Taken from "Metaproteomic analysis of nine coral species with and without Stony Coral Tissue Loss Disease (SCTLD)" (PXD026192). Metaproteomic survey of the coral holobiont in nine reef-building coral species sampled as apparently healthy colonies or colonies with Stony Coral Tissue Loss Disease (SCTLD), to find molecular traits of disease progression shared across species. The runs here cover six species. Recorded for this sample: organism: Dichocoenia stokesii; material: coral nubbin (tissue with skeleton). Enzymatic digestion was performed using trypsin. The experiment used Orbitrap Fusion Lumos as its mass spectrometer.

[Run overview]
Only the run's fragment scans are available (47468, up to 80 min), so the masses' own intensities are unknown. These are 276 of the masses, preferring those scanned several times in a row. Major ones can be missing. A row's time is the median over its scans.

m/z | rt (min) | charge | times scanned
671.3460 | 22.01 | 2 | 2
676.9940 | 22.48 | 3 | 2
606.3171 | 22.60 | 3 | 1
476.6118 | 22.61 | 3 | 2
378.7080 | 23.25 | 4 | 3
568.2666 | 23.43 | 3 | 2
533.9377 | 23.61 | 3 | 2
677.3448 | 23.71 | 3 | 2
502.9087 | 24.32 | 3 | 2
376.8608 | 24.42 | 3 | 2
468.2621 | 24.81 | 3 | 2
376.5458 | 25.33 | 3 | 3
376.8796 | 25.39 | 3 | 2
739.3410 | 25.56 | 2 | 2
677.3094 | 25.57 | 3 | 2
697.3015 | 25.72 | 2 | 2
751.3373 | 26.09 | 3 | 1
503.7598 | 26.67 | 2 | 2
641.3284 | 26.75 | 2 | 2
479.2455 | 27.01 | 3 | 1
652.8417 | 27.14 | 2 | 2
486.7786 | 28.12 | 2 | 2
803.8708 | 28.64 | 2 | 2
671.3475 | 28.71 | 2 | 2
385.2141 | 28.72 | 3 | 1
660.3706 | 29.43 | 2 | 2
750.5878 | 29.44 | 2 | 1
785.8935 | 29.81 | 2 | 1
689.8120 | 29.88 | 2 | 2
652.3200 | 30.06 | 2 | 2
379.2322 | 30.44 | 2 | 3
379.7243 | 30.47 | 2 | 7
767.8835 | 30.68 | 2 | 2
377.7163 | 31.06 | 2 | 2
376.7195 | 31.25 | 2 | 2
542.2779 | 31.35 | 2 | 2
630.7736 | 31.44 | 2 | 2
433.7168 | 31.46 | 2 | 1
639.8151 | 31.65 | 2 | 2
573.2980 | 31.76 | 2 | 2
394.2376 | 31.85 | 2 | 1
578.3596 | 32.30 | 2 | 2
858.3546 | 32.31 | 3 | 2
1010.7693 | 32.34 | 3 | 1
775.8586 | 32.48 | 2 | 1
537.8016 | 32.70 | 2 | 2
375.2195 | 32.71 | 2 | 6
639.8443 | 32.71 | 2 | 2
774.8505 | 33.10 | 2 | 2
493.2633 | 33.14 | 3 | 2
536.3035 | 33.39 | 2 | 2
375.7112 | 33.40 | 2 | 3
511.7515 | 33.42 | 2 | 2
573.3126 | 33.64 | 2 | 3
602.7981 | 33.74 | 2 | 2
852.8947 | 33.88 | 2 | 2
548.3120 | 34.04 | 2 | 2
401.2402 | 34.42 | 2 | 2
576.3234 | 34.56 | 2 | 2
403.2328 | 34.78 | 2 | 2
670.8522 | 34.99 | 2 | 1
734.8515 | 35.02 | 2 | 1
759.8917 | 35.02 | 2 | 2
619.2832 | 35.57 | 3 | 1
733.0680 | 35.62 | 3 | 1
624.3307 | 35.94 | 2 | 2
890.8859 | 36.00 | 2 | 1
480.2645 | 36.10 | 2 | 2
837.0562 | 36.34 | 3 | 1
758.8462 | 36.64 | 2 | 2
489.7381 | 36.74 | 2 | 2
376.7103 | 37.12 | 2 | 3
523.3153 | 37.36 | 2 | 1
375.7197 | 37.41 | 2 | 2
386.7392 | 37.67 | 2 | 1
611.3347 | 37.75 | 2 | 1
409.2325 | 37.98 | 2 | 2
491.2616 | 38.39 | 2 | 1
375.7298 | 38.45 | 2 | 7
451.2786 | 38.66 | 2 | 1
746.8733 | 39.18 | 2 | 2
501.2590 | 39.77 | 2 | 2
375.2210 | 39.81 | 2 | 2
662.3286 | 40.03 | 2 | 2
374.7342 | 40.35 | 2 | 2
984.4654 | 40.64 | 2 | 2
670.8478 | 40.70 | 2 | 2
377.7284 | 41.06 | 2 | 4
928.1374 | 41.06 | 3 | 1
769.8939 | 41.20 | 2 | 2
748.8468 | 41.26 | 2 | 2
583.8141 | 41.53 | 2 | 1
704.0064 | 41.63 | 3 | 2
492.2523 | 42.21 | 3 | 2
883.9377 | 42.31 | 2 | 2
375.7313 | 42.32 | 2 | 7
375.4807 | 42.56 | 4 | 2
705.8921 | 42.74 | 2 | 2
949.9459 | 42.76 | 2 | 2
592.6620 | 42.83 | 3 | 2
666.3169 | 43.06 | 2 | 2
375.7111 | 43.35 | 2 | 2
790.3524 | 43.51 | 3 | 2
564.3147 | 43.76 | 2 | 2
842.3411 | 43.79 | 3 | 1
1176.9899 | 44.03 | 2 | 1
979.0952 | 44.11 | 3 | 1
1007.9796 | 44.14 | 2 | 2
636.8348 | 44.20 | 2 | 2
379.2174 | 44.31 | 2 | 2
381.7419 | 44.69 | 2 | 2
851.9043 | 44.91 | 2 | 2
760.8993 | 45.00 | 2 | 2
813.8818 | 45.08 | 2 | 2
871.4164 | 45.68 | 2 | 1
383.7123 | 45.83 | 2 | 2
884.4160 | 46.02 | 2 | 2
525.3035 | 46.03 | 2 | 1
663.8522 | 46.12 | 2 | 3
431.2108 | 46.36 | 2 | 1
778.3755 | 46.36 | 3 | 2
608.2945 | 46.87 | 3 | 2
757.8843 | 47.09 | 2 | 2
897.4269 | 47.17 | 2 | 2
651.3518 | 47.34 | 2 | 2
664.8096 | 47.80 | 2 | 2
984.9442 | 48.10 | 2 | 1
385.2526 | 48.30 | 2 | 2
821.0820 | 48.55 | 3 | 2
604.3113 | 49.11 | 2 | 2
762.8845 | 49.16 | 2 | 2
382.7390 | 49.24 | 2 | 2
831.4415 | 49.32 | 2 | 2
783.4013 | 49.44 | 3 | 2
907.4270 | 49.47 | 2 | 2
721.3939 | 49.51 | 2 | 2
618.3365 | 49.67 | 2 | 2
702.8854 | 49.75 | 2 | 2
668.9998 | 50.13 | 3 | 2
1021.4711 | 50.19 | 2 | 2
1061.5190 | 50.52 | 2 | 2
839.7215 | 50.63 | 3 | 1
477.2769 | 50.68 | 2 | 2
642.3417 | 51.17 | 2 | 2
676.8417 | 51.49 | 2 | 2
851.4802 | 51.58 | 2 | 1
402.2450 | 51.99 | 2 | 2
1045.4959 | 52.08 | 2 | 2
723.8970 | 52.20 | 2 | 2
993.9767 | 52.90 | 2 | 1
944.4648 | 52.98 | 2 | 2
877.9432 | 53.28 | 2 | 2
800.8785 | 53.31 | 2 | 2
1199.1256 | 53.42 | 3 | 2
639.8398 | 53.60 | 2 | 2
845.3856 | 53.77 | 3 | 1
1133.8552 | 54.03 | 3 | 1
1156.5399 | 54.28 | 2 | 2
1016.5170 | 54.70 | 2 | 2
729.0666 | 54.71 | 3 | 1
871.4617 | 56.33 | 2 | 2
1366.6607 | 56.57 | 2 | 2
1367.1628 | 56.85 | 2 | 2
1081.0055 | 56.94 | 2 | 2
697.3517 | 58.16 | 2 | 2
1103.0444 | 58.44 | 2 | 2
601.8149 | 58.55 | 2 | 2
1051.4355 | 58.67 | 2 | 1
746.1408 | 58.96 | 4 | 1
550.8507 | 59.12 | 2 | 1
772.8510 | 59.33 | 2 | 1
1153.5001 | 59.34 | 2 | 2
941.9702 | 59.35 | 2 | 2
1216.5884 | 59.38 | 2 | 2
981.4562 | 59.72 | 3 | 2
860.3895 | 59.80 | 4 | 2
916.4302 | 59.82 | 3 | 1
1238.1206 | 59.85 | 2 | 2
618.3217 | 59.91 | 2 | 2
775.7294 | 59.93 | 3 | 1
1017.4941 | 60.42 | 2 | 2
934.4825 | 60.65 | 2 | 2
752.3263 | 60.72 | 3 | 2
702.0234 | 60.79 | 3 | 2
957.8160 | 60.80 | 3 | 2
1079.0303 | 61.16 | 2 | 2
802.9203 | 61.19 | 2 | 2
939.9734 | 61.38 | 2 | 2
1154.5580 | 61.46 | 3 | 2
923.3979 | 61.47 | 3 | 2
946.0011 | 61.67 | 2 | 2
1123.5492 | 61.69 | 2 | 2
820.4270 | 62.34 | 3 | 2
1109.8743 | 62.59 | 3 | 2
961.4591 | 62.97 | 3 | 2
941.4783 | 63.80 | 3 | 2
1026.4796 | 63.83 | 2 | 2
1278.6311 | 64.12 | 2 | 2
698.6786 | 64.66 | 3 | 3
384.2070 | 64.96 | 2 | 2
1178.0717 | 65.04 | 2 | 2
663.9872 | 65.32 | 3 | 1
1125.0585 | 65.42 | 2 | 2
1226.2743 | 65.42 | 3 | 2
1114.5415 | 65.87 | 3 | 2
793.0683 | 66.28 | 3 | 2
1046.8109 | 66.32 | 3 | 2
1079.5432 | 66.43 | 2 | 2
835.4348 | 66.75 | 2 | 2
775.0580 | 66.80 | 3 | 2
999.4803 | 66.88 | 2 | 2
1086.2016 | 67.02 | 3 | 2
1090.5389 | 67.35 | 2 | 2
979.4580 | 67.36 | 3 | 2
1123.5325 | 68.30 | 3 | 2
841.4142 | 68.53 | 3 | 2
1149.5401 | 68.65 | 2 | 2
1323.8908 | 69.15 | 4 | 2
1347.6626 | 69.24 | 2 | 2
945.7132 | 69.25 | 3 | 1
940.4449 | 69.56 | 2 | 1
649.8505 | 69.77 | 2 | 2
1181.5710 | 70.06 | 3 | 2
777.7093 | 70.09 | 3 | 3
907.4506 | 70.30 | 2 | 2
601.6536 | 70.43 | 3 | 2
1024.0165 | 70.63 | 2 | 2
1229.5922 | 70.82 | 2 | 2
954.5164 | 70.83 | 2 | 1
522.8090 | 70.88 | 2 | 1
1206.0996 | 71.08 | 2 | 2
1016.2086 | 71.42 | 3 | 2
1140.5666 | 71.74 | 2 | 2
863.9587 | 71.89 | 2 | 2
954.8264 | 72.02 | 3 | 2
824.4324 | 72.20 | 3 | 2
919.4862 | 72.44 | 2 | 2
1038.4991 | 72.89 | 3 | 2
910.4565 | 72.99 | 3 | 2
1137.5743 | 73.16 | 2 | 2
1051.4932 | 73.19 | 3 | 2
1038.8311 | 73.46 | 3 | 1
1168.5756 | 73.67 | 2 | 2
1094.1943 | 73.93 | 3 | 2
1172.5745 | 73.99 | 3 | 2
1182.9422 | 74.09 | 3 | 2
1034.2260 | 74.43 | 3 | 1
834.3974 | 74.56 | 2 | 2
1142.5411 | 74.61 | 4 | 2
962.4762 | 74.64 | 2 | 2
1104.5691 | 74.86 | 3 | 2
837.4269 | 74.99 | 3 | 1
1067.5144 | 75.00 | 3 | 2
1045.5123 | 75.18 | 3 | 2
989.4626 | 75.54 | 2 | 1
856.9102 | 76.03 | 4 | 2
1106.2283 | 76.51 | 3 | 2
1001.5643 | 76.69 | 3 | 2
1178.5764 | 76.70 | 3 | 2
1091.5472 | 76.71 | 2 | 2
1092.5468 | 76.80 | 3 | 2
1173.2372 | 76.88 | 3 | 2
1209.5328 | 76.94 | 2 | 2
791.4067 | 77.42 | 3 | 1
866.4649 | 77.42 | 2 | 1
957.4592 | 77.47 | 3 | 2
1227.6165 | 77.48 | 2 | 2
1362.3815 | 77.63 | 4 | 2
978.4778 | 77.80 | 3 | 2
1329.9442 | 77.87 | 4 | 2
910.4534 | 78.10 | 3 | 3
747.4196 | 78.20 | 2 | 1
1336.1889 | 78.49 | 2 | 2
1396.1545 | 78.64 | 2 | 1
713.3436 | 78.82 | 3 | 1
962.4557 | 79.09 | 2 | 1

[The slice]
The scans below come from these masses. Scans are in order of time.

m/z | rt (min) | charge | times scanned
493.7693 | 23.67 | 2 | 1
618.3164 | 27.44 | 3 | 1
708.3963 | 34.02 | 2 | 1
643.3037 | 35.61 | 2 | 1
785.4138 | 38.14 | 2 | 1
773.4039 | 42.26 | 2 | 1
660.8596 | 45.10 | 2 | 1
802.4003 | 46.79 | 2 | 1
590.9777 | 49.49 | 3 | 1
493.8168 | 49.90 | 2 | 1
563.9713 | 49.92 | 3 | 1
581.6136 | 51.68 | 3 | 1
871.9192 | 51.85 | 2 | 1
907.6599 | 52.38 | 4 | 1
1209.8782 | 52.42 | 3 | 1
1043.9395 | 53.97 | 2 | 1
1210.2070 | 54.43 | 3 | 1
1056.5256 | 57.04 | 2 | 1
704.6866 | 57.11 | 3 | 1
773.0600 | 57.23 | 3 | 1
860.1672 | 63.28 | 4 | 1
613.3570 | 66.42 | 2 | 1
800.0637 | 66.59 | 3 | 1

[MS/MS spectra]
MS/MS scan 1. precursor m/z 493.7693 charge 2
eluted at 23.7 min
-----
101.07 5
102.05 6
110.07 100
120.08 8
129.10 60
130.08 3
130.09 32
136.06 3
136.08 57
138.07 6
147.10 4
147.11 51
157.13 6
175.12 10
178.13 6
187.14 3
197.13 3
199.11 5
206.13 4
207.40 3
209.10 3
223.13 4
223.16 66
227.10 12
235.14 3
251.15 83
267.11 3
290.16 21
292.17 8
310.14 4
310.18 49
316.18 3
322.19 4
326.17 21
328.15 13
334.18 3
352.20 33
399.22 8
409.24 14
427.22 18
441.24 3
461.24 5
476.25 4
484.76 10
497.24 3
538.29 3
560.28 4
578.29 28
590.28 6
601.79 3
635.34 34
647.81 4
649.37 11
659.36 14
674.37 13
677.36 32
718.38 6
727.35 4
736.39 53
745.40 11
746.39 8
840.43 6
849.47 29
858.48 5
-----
Fragment matches: 147.11 (y1 +K); 310.18 (y2 +Y); 409.24 (y3 +V); 538.29 (y4 +E); 635.34 (y5 +P); 736.39 (y6 +T); 849.47 (y7 +L); 251.15 (b2 +HL); 352.20 (b3 +T); 578.29 (b5 +PE); 677.36 (b6 +V); 840.43 (b7 +Y); 129.10 (y1-H2O); 130.09 (y1-NH3); 292.17 (y2-H2O); 718.38 (y6-H2O); 334.18 (b3-H2O); 560.28 (b5-H2O); 659.36 (b6-H2O); 223.16 (a2); 649.37 (a6); 484.76 (p-H2O^2); 199.11 (int(TP)); 227.10 (int(PE)); 310.14 (int(TPE-H2O)); 326.17 (int(PEV)); 328.15 (int(TPE)); 427.22 (int(TPEV)); 102.05 (imm(E)); 110.07 (imm(H)); 136.08 (imm(Y))
First choice: HLTPEVYK (confident, 99%)

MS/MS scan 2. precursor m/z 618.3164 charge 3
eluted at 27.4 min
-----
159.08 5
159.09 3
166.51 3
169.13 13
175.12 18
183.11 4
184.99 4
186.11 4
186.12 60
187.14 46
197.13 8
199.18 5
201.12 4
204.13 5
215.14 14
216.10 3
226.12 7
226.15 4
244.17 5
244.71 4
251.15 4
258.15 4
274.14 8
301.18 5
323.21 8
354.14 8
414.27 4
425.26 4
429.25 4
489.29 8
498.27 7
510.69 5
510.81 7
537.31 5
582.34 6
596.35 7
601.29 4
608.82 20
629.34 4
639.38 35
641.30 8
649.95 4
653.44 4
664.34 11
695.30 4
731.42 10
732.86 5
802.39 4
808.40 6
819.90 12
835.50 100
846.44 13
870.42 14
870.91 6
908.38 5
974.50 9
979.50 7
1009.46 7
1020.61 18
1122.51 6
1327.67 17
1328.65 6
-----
Fragment matches: 175.12 (y1 +R); 489.29 (y3 +WK); 731.42 (y5 +IE); 846.44 (y6 +D); 974.50 (y7 +Q); 1327.67 (y11); 664.34 (y11^2); 732.86 (y12^2 +H); 819.90 (y14^2 +SS); 870.42 (y15^2 +T); 215.14 (b2 +LT); 808.40 (b8); 1122.51 (b11 +AQD); 197.13 (b2-H2O); 187.14 (a2); 159.09 (imm(W))
First choice: LTSSHPNAAQDIEWKR (confident, 99%)

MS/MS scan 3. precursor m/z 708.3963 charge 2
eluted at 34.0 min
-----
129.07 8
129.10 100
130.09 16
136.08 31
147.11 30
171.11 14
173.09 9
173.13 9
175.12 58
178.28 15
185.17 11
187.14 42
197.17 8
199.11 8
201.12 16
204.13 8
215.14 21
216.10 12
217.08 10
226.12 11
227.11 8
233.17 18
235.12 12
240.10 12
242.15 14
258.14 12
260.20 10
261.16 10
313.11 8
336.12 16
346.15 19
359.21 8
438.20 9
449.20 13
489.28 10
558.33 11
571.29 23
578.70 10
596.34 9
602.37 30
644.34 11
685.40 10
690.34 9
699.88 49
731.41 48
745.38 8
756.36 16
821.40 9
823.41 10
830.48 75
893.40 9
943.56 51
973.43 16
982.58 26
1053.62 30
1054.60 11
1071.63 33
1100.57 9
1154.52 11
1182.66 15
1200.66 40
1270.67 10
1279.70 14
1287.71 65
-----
Fragment matches: 175.12 (y1 +R); 489.28 (y4 +NSL); 602.37 (y5 +I); 731.41 (y6 +E); 830.48 (y7 +V); 943.56 (y8 +L); 1071.63 (y9 +Q); 1200.66 (y10 +E); 1287.71 (y11 +S); 685.40 (b6); 1053.62 (y9-H2O); 1054.60 (y9-NH3); 1182.66 (y10-H2O); 1270.67 (y11-NH3); 199.11 (b2-NH3); 699.88 (p-NH3^2); 173.13 (int(SL-CO)); 201.12 (int(SL)); 217.08 (int(SE))
First choice: KSEQLVEINSLR (confident, 99%)

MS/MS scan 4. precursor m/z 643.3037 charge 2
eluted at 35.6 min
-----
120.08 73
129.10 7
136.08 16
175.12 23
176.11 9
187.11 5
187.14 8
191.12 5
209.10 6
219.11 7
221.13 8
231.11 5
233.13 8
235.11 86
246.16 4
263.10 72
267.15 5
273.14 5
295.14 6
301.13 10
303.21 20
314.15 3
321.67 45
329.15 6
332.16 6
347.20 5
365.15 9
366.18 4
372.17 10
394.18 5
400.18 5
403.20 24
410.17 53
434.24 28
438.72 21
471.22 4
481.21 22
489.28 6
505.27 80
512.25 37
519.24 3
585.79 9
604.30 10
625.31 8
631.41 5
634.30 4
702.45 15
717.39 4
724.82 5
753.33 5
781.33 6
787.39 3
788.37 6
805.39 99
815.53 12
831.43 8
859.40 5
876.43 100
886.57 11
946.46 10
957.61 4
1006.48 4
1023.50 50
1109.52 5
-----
Fragment matches: 175.12 (y1 +R); 246.16 (y2 +A); 347.20 (y3 +T); 434.24 (y4 +S); 505.27 (y5 +A); 321.67 (y6^2 +H); 805.39 (y7 +Y); 403.20 (y7^2); 876.43 (y8 +A); 438.72 (y8^2); 1023.50 (y9 +F); 512.25 (y9^2); 585.79 (y10^2 +F); 263.10 (b2 +N(deam)F); 410.17 (b3 +F); 481.21 (b4 +A); 781.33 (b6 +YH); 625.31 (y6-NH3); 787.39 (y7-H2O); 788.37 (y7-NH3); 859.40 (y8-NH3); 1006.48 (y9-NH3); 235.11 (a2); 753.33 (a6); 634.30 (p-H2O^2); 191.12 (int(FA-CO)); 209.10 (int(HA)); 219.11 (int(FA)); 267.15 (int(FF-CO)); 273.14 (int(YH-CO)); 295.14 (int(FF)); 301.13 (int(YH)); 366.18 (int(FFA)); 372.17 (int(AYH)); 519.24 (int(FAYH)); 120.08 (imm(F)); 136.08 (imm(Y))
First choice: N(deam)FFAYHASTAR (confident, 99%)

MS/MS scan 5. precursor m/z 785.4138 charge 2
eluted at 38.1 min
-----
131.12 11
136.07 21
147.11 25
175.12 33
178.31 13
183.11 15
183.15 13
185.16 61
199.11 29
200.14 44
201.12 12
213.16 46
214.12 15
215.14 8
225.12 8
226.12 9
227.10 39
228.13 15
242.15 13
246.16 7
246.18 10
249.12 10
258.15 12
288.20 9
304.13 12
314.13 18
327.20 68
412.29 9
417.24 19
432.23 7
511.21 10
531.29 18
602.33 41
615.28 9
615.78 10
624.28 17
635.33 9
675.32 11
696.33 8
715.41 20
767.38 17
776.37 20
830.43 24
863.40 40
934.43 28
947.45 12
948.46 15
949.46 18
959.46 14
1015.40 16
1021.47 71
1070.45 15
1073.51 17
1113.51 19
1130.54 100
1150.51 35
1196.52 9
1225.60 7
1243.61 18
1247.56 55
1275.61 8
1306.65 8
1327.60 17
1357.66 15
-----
Fragment matches: 147.11 (y1 +K); 246.18 (y2 +V); 417.24 (y4 +GN); 531.29 (y5 +N); 602.33 (y6 +A); 715.41 (y7 +I); 830.43 (y8 +D); 959.46 (y9 +E); 1073.51 (y10 +N); 1130.54 (y11 +G); 1243.61 (y12 +I); 1357.66 (y13 +N); 213.16 (b2 +LV); 327.20 (b3 +N); 1113.51 (y11-NH3); 1225.60 (y12-H2O); 185.16 (a2)
First choice: LVNIGNEDIANGNVK (confident, 99%)

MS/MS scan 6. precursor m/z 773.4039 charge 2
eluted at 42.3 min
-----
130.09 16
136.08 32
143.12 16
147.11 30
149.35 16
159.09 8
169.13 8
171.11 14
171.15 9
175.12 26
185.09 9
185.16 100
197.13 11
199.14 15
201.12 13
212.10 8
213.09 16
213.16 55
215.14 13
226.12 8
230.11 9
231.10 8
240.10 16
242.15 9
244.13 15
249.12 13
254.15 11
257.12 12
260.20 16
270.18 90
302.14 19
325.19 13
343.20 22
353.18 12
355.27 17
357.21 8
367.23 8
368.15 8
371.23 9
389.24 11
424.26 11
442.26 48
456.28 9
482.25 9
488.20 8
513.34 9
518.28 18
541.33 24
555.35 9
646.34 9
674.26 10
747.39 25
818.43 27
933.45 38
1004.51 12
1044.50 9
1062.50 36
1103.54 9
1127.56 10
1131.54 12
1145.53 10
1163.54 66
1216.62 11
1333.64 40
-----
Fragment matches: 147.11 (y1 +K); 260.20 (y2 +I); 389.24 (y3 +E); 518.28 (y4 +E); 646.34 (y5 +Q); 747.39 (y6 +T); 818.43 (y7 +A); 933.45 (y8 +D); 1062.50 (y9 +E); 1163.54 (y10 +T); 1333.64 (y12 +GL); 213.16 (b2 +VL); 270.18 (b3 +G); 130.09 (y1-NH3); 371.23 (y3-H2O); 1044.50 (y9-H2O); 1145.53 (y10-H2O); 185.16 (a2); 143.12 (int(LG-CO)); 171.11 (int(LG)); 197.13 (int(LT-H2O)); 212.10 (int(TQ-H2O)); 213.09 (int(TE-H2O)); 215.14 (int(LT)); 230.11 (int(TQ)); 231.10 (int(TE)); 488.20 (int(TQEE))
First choice: VLGLTEDATQEEIK (confident, 99%)

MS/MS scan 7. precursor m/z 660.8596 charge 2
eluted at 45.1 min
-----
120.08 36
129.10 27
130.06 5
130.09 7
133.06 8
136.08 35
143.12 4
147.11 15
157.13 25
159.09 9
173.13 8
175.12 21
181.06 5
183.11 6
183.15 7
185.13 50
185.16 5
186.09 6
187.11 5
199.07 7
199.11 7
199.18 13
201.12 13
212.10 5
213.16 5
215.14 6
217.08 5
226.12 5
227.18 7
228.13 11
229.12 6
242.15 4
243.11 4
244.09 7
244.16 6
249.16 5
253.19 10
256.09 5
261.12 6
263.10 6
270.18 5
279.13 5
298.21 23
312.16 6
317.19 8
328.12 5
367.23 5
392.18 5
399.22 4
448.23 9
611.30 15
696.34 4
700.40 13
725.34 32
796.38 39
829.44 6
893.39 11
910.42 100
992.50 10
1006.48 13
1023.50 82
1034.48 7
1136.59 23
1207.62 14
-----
Fragment matches: 175.12 (y1 +R); 317.19 (y3 +AA); 448.23 (y4 +M); 611.30 (y5 +Y); 725.34 (y6 +N); 796.38 (y7 +A); 910.42 (y8 +N); 1023.50 (y9 +L); 1136.59 (y10 +I); 1207.62 (y11 +A); 185.13 (b2 +IA); 298.21 (b3 +I); 893.39 (y8-NH3); 1006.48 (y9-NH3); 157.13 (a2); 186.09 (int(NA)); 199.18 (int(IL-CO)); 227.18 (int(IL)); 228.13 (int(LN)); 136.08 (imm(Y))
First choice: IAILNANYMAAR (confident, 99%)

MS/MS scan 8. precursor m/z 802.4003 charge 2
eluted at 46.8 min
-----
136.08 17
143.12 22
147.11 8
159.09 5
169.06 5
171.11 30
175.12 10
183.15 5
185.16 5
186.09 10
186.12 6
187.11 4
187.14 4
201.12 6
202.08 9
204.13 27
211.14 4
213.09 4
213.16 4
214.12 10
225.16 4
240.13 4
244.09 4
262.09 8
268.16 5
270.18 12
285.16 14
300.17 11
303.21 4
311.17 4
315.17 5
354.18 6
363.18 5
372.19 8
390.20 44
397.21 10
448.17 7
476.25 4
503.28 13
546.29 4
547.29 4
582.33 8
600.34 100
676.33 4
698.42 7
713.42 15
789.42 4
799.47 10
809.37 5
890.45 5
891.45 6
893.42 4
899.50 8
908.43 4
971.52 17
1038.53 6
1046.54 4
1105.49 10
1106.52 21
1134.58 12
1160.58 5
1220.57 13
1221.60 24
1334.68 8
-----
Fragment matches: 175.12 (y1 +R); 363.18 (y3 +MG); 809.37 (y7); 908.43 (y8 +V); 1106.52 (y10 +PT); 1220.57 (y11 +N); 214.12 (b2 +VN); 285.16 (b3 +A); 186.12 (a2)
First choice: VNAVNPTVVMTDMGR (probable, 90%)

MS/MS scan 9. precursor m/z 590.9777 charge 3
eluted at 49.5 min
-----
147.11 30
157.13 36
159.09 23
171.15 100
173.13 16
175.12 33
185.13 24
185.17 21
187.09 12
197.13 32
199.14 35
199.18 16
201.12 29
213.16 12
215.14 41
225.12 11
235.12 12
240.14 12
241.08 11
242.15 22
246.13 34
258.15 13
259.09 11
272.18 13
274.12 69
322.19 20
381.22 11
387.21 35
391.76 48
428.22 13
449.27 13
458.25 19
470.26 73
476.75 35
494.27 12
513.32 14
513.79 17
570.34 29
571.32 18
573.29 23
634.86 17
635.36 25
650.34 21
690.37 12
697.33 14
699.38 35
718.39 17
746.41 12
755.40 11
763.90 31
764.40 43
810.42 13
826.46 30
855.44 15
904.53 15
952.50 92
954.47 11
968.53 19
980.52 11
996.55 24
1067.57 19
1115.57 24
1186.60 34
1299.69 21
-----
Fragment matches: 147.11 (y1 +K); 470.26 (y4 +PPE); 571.32 (y5 +T); 718.39 (y6 +F); 855.44 (y7 +H); 428.22 (y7^2); 952.50 (y8 +P); 476.75 (y8^2); 1115.57 (y9 +Y); 1186.60 (y10 +A); 1299.69 (y11 +L); 650.34 (y11^2); 199.14 (b2 +VV); 258.15 (y2-H2O); 171.15 (a2); 387.21 (int(SWL)); 458.25 (int(SWLA)); 159.09 (imm(W))
First choice: VVSWLAYPHFTPPEK (confident, 99%)

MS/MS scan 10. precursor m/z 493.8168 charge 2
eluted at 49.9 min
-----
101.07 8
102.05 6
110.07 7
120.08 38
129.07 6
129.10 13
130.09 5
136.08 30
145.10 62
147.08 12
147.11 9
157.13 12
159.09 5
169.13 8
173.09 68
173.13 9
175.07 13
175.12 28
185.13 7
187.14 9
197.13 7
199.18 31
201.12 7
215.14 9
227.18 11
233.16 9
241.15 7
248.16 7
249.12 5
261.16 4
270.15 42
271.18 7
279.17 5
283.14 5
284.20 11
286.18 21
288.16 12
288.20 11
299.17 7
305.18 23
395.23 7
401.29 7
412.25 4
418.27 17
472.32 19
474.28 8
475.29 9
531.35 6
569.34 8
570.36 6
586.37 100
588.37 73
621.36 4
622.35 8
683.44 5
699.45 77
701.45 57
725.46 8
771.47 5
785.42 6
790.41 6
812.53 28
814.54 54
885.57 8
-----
Fragment matches: 147.11 (y1 +K); 248.16 (y2 +T); 305.18 (y3 +G); 418.27 (y4 +L); 531.35 (y5 +L); 588.37 (y6 +G); 701.45 (y7 +L); 814.54 (y8 +L); 885.57 (y9 +A); 173.09 (b2 +TA); 286.18 (b3 +L); 129.10 (y1-H2O); 130.09 (y1-NH3); 288.16 (y3-NH3); 570.36 (y6-H2O); 683.44 (y7-H2O); 145.10 (a2); 284.20 (int(LLG))
First choice: TALLGLLGTK (confident, 99%)
Likely also present: SSLINALIR [z=2] - 175.07 (b2); 175.12 (y1); 288.20 (y2); 401.29 (y3); 472.32 (y4); 586.37 (y5); 699.45 (y6); 812.53 (y7)

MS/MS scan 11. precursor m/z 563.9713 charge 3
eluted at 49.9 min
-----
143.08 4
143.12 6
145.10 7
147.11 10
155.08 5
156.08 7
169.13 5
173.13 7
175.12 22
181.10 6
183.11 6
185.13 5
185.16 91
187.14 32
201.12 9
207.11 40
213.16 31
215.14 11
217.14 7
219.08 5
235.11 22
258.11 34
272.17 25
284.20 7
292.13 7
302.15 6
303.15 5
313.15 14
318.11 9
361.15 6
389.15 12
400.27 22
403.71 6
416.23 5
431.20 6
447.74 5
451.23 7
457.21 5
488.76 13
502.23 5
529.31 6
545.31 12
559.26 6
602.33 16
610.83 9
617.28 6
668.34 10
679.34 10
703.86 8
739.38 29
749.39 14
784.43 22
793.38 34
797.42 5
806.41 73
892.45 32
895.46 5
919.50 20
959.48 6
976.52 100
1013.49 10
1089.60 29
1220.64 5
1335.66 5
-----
Fragment matches: 175.12 (y1 +R); 272.17 (y2 +P); 400.27 (y3 +K); 602.33 (y5 +SD); 749.39 (y6 +F); 806.41 (y7 +G); 403.71 (y7^2); 919.50 (y8 +L); 976.52 (y9 +G); 488.76 (y9^2); 1089.60 (y10 +L); 545.31 (y10^2); 1220.64 (y11 +M); 610.83 (y11^2); 668.34 (y12^2 +D); 703.86 (y13^2 +A); 739.38 (y14^2 +A); 213.16 (b2 +VI); 284.20 (b3 +A); 185.16 (a2); 143.08 (int(AA)); 185.13 (int(IA)); 207.11 (int(FS-CO)); 235.11 (int(FS)); 258.11 (int(AAD)); 292.13 (int(GFS)); 302.15 (int(MLG)); 318.11 (int(ADM)); 389.15 (int(AADM)); 431.20 (int(ADML))
First choice: VIAADMLGLGFSDKPR (confident, 99%)

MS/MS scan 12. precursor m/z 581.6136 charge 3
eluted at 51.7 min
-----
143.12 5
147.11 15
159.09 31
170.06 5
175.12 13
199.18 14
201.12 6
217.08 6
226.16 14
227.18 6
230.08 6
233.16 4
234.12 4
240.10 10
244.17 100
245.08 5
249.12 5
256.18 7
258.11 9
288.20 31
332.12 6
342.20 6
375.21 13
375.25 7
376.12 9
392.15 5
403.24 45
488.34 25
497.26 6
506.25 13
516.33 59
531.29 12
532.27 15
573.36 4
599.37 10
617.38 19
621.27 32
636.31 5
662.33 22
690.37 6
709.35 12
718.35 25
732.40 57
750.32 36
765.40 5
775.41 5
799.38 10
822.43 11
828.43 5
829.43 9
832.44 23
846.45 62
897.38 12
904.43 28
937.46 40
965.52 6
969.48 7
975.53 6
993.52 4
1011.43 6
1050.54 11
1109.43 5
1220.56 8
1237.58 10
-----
Fragment matches: 147.11 (y1 +K); 244.17 (y2 +P); 375.21 (y3 +M); 506.25 (y4 +M); 621.27 (y5 +D); 750.32 (y6 +E); 897.38 (y7 +F); 1011.43 (y8 +N); 256.18 (b2 +RV); 403.24 (b3 +F); 516.33 (b4 +I); 617.38 (b5 +T); 732.40 (b6 +D); 846.45 (b7 +N); 993.52 (b8 +F); 497.26 (b8^2); 1237.58 (b10 +ED); 226.16 (y2-H2O); 1109.43 (y9-NH3); 599.37 (b5-H2O); 828.43 (b7-H2O); 829.43 (b7-NH3); 1220.56 (b10-NH3); 375.25 (a3); 488.34 (a4); 965.52 (a8); 217.08 (int(TD)); 230.08 (int(DN)); 245.08 (int(ED)); 376.12 (int(EDM)); 392.15 (int(FED))
First choice: RVFITDNFEDMMPK (confident, 99%)

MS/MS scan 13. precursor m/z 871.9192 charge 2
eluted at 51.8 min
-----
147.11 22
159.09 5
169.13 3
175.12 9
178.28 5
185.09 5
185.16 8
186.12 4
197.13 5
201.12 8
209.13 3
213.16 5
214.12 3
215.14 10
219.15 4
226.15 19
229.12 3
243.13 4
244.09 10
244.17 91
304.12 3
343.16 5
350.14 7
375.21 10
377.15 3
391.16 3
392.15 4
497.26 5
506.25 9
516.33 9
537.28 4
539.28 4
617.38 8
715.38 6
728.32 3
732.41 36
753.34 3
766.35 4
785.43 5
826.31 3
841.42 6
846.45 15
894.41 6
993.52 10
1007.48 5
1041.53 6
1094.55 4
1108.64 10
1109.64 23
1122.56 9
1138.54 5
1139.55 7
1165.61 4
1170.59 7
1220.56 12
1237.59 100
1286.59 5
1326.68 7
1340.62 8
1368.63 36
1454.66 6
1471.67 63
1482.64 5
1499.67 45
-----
Same neutral mass as scan 12, in a different charge state and at about the same time. Shared peaks include that scan's b7, b8, b8^2, b10, y1, y2, y3 and y4.
Fragment matches: 147.11 (y1 +K); 244.17 (y2 +P); 375.21 (y3 +M); 506.25 (y4 +M); 516.33 (b4); 617.38 (b5 +T); 732.41 (b6 +D); 846.45 (b7 +N); 993.52 (b8 +F); 497.26 (b8^2); 1122.56 (b9 +E); 1237.59 (b10 +D); 1368.63 (b11 +M); 1499.67 (b12 +M); 226.15 (y2-H2O); 715.38 (b6-NH3); 1220.56 (b10-NH3); 1482.64 (b12-NH3); 1340.62 (a11); 1471.67 (a12); 197.13 (int(IT-H2O)); 215.14 (int(IT)); 377.15 (int(DNF)); 391.16 (int(NFE))
First choice: RVFITDNFEDMMPK (confident, 99%)

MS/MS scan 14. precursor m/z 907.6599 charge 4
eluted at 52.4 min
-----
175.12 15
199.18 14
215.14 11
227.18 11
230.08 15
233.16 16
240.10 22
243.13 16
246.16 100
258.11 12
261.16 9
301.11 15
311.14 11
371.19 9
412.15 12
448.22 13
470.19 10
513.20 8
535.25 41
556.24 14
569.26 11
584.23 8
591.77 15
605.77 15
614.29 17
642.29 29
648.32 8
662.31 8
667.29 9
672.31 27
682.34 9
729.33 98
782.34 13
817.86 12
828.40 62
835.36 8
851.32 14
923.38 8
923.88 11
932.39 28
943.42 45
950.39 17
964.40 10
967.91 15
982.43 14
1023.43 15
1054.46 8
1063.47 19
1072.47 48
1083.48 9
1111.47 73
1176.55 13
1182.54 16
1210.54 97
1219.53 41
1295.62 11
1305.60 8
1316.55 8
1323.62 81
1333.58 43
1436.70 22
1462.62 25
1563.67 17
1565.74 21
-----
Fragment matches: 175.12 (y1 +R); 246.16 (y2 +A); 448.22 (y4 +SD); 535.25 (y5 +S); 672.31 (y6 +H); 729.33 (y7 +G); 828.40 (y8 +V); 943.42 (y9 +D); 1072.47 (y10 +E); 1219.53 (y11 +F); 1333.58 (y12 +N); 667.29 (y12^2); 1462.62 (y13 +E); 1563.67 (y14 +T); 782.34 (y14^2); 817.86 (y15^2 +A); 932.39 (y18^2 +GGD); 967.91 (y19^2 +A); 261.16 (b2 +FL); 642.29 (b5 +DEH); 982.43 (b9); 1111.47 (b10 +E); 556.24 (b10^2); 1210.54 (b11 +V); 605.77 (b11^2); 1323.62 (b12 +L); 662.31 (b12^2); 1436.70 (b13 +L); 1565.74 (b14 +E); 1054.46 (y10-H2O); 1316.55 (y12-NH3); 923.38 (y18-H2O^2); 923.88 (y18-NH3^2); 1023.43 (y20-NH3^2); 1305.60 (b12-H2O); 233.16 (a2); 614.29 (a5); 1083.48 (a10); 1182.54 (a11); 1295.62 (a12); 199.18 (int(LL-CO)); 215.14 (int(LE-CO)); 227.18 (int(LL)); 230.08 (int(GGD)); 240.10 (int(EQ-H2O)); 243.13 (int(LE)); 258.11 (int(EQ)); 301.11 (int(AGGD)); 371.19 (int(LEQ)); 470.19 (int(PGGEE)); 569.26 (int(PGGEEV))
First choice: FLDEHPGGEEVLLEQAGGDATENFEDVGHSSDAR (confident, 99%)

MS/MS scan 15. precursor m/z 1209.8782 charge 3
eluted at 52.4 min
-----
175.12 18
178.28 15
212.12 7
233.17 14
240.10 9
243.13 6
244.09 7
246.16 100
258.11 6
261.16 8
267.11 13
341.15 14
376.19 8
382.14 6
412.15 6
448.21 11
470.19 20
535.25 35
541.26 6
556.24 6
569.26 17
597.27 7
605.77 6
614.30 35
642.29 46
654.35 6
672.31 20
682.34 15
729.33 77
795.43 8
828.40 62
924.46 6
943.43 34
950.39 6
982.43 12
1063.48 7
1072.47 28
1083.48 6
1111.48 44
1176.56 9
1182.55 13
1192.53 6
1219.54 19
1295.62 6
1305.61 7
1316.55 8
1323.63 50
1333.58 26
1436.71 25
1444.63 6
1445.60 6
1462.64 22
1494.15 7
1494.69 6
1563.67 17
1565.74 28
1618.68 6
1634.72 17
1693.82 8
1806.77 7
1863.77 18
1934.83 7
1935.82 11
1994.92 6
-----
Same neutral mass as scan 14, at another charge and at about the same time. Recurring here: that scan's y7, y8, y9, y10, y11, y12, y13 and y14.
Fragment matches: 175.12 (y1 +R); 246.16 (y2 +A); 448.21 (y4 +SD); 535.25 (y5 +S); 672.31 (y6 +H); 729.33 (y7 +G); 828.40 (y8 +V); 943.43 (y9 +D); 1072.47 (y10 +E); 1219.54 (y11 +F); 1333.58 (y12 +N); 1462.64 (y13 +E); 1563.67 (y14 +T); 1634.72 (y15 +A); 1806.77 (y17 +GD); 1863.77 (y18 +G); 1934.83 (y19 +A); 261.16 (b2 +FL); 376.19 (b3 +D); 642.29 (b5 +EH); 982.43 (b9); 1111.48 (b10 +E); 556.24 (b10^2); 605.77 (b11^2 +V); 1323.63 (b12 +L); 1436.71 (b13 +L); 1565.74 (b14 +E); 1693.82 (b15 +Q); 1316.55 (y12-NH3); 1444.63 (y13-H2O); 1445.60 (y13-NH3); 1192.53 (b11-H2O); 1305.61 (b12-H2O); 233.17 (a2); 614.30 (a5); 1083.48 (a10); 1295.62 (a12); 240.10 (int(EQ-H2O)); 243.13 (int(LE)); 244.09 (int(EN)); 258.11 (int(EQ)); 267.11 (int(EH)); 341.15 (int(PGGE)); 382.14 (int(DEH)); 470.19 (int(PGGEE)); 569.26 (int(PGGEEV)); 1935.82 (y19+i)
First choice: FLDEHPGGEEVLLEQAGGDATENFEDVGHSSDAR (confident, 99%)

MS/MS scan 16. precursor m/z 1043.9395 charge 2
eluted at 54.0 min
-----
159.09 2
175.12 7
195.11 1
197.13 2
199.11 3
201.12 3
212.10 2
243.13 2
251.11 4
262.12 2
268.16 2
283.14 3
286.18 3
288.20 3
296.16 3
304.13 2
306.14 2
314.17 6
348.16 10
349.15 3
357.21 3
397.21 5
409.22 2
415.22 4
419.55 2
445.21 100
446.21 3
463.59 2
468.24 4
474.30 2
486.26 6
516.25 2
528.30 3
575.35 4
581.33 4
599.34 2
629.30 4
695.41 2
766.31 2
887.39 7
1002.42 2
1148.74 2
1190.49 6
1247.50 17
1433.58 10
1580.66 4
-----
Fragment matches: 175.12 (y1 +R); 409.22 (y3 +YA); 629.30 (y5 +GY); 887.39 (y7 +ED(me)); 1002.42 (y8 +D); 1190.49 (y10 +GM); 1247.50 (y11 +G); 1433.58 (y12 +W); 1580.66 (y13 +F); 306.14 (b3 +AAY); 349.15 (int(SNF)); 159.09 (imm(W))
First choice: AAYSNFWGGMDED(me)GYYAR (possible, 55%) or AAYSNFWGGMDE(me)DGYYAR (unlikely, 30%)

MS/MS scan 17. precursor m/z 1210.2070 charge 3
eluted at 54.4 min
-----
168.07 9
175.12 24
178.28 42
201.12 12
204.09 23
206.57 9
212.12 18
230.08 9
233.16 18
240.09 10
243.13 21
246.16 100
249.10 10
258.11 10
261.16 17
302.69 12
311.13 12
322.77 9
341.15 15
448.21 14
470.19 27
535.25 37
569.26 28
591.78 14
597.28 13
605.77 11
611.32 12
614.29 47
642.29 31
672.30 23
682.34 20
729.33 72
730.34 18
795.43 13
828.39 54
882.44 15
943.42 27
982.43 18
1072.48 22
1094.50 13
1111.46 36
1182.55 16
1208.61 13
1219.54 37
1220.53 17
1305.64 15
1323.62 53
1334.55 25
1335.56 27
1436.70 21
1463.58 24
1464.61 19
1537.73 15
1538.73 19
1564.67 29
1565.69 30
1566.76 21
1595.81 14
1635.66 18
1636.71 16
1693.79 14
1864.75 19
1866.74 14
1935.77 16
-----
Relative to scan 15, the neutral mass is about 0.99 Da heavier. The peaks in common include that scan's y4, y5, y6, y7, y8, y9, y10 and y11. Shifted by that mass: that scan's y12 to 1334.55, y14 to 1564.67, y18 to 1864.75.
Fragment matches: 175.12 (y1 +R); 246.16 (y2 +A); 448.21 (y4 +SD); 535.25 (y5 +S); 672.30 (y6 +H); 729.33 (y7 +G); 828.39 (y8 +V); 943.42 (y9 +D); 1072.48 (y10 +E); 1219.54 (y11 +F); 1334.55 (y12 +N(deam)); 1463.58 (y13 +E); 1564.67 (y14 +T); 1635.66 (y15 +A); 1864.75 (y18 +GGD); 1935.77 (y19 +A); 261.16 (b2 +FL); 642.29 (b5 +DEH); 982.43 (b9); 1111.46 (b10 +E); 605.77 (b11^2 +V); 1323.62 (b12 +L); 1436.70 (b13 +L); 1693.79 (b15 +EQ); 233.16 (a2); 614.29 (a5); 230.08 (int(GGD)); 243.13 (int(LE)); 258.11 (int(EQ)); 341.15 (int(PGGE)); 470.19 (int(PGGEE)); 1335.56 (y12+i)
First choice: FLDEHPGGEEVLLEQAGGDATEN(deam)FEDVGHSSDAR (confident, 98%)

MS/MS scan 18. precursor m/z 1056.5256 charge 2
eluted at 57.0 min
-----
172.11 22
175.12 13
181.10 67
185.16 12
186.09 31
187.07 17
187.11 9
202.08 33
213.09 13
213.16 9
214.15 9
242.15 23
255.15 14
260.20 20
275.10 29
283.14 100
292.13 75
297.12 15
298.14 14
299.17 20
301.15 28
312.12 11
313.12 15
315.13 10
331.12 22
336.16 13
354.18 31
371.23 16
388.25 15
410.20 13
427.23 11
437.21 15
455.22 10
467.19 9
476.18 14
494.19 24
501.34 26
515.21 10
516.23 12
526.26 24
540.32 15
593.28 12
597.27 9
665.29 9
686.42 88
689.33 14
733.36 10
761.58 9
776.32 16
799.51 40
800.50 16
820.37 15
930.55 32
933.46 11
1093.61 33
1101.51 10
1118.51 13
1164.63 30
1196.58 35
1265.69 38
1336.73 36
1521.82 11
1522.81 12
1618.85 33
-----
Fragment matches: 260.20 (y2 +IK); 388.25 (y3 +Q); 501.34 (y4 +L); 686.42 (y6 +GQ); 799.51 (y7 +I); 930.55 (y8 +M); 1093.61 (y9 +Y); 1164.63 (y10 +A); 1265.69 (y11 +T); 1336.73 (y12 +A); 1521.82 (y14 +GQ); 1618.85 (y15 +P); 292.13 (b2 +YQ); 494.19 (b4 +SD); 776.32 (b7 +PGQ); 371.23 (y3-NH3); 275.10 (b2-NH3); 476.18 (b4-H2O); 186.09 (int(GQ)); 213.09 (int(DP)); 214.15 (int(QL-CO)); 242.15 (int(QL)); 283.14 (int(PGQ)); 299.17 (int(IGQ)); 301.15 (int(QAT)); 313.12 (int(QSD-H2O)); 331.12 (int(QSD)); 336.16 (int(TAY)); 354.18 (int(PGQA)); 427.23 (int(GQLQ)); 455.22 (int(PGQAT)); 467.19 (int(TAYM)); 526.26 (int(PGQATA)); 1522.81 (y14+i)
First choice: YQSDPGQATAYMIGQLQIK (confident, 99%)

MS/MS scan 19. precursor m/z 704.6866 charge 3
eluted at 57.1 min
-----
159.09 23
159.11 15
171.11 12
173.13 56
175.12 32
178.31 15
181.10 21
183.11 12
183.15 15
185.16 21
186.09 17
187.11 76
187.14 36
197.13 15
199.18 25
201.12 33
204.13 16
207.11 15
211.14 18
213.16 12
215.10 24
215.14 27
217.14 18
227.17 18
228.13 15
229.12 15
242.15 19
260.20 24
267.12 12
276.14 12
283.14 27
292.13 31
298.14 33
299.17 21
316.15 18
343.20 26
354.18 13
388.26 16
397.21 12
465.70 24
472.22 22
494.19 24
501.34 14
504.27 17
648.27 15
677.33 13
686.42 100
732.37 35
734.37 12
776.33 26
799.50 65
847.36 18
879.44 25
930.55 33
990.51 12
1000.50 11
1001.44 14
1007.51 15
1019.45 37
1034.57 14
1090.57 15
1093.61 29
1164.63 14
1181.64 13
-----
The same neutral mass as scan 18, at another charge and at about the same time. Shared peaks include scan 18's y2, y3, y4, y6, y7, y8, y9 and y10.
Fragment matches: 260.20 (y2 +IK); 388.26 (y3 +Q); 501.34 (y4 +L); 686.42 (y6 +GQ); 799.50 (y7 +I); 930.55 (y8 +M); 1093.61 (y9 +Y); 1164.63 (y10 +A); 292.13 (b2 +YQ); 494.19 (b4 +SD); 648.27 (b6 +PG); 776.33 (b7 +Q); 847.36 (b8 +A); 1019.45 (b10 +TA); 1001.44 (b10-H2O); 283.14 (int(PGQ)); 299.17 (int(IGQ)); 354.18 (int(PGQA))
First choice: YQSDPGQATAYMIGQLQIK (confident, 99%)

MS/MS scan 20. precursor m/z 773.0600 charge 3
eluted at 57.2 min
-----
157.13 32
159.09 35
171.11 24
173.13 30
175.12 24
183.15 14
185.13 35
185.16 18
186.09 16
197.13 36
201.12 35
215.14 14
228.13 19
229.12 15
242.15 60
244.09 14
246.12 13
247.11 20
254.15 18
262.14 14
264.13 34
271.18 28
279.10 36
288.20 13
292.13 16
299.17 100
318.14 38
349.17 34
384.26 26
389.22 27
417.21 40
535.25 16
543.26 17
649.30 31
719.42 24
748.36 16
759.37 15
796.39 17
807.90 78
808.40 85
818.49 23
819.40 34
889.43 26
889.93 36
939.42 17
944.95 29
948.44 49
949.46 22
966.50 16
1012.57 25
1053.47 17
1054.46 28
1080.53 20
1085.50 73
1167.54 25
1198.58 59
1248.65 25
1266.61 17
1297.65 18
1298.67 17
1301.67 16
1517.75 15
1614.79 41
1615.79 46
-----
Fragment matches: no assignments
First choice: no peptide assigned

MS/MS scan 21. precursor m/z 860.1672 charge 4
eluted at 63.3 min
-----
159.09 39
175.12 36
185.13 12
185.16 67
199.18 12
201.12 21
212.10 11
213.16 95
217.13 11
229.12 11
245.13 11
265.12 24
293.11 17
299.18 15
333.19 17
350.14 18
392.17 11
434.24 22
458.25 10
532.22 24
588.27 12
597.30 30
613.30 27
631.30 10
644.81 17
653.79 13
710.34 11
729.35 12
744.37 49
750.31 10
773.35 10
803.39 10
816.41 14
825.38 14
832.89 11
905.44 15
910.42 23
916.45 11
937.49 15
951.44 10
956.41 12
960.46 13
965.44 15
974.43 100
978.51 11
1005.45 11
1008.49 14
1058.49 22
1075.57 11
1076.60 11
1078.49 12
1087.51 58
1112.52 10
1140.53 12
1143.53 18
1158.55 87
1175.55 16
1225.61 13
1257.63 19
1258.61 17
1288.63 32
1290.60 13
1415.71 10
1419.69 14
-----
Fragment matches: no assignments
First choice: not identified

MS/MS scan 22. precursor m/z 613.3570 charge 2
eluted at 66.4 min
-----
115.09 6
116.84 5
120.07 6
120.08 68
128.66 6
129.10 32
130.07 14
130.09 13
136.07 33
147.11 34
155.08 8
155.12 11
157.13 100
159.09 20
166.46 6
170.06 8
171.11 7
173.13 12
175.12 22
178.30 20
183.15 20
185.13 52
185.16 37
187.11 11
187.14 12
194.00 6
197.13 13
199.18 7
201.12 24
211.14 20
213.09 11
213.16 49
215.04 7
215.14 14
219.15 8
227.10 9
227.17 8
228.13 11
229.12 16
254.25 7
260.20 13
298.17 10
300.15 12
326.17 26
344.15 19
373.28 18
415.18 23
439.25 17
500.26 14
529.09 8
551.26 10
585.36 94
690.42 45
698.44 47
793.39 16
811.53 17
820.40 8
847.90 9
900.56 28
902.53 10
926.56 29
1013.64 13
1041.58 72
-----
Fragment matches: 147.11 (y1 +K); 260.20 (y2 +L); 373.28 (y3 +L); 585.36 (y5 +PD); 698.44 (y6 +L); 926.56 (y8 +DI); 1041.58 (y9 +D); 185.13 (b2 +AL); 300.15 (b3 +D); 415.18 (b4 +D); 129.10 (y1-H2O); 130.09 (y1-NH3); 157.13 (a2); 326.17 (int(LPD)); 344.15 (int(LDD)); 439.25 (int(DILP))
First choice: ALDDILPDLLK (confident, 99%)

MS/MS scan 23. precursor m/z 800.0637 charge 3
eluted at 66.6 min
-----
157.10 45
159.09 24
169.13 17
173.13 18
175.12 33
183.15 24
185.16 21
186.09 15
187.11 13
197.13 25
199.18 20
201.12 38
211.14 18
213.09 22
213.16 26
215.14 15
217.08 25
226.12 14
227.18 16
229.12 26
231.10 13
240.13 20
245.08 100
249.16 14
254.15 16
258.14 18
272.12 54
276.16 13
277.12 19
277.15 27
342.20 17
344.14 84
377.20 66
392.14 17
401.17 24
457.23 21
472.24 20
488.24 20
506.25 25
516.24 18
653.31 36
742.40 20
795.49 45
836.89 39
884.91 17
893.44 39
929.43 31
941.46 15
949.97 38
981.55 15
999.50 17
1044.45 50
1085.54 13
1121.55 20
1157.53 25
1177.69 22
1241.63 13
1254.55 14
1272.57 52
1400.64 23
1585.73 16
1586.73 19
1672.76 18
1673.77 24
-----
Fragment matches: no assignments
First choice: unidentified

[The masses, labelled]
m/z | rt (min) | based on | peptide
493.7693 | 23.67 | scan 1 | HLTPEVYK
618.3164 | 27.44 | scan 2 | LTSSHPNAAQDIEWKR
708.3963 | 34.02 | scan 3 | KSEQLVEINSLR
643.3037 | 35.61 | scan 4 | N(deam)FFAYHASTAR
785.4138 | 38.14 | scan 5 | LVNIGNEDIANGNVK
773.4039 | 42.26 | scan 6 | VLGLTEDATQEEIK
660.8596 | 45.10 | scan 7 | IAILNANYMAAR
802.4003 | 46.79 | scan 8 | VNAVNPTVVMTDMGR
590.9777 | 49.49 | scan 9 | VVSWLAYPHFTPPEK
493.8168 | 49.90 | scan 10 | TALLGLLGTK
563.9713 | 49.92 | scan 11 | VIAADMLGLGFSDKPR
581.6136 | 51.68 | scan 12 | RVFITDNFEDMMPK
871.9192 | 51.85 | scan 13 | RVFITDNFEDMMPK
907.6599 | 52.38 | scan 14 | FLDEHPGGEEVLLEQAGGDATENFEDVGHSSDAR
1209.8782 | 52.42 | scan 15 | FLDEHPGGEEVLLEQAGGDATENFEDVGHSSDAR
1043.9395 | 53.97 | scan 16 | AAYSNFWGGMDED(me)GYYAR (site uncertain)
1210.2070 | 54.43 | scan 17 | FLDEHPGGEEVLLEQAGGDATEN(deam)FEDVGHSSDAR
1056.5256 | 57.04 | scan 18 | YQSDPGQATAYMIGQLQIK
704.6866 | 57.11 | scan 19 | YQSDPGQATAYMIGQLQIK
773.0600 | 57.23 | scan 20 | no label
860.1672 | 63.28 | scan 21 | no label
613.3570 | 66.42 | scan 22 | ALDDILPDLLK
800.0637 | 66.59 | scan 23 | no label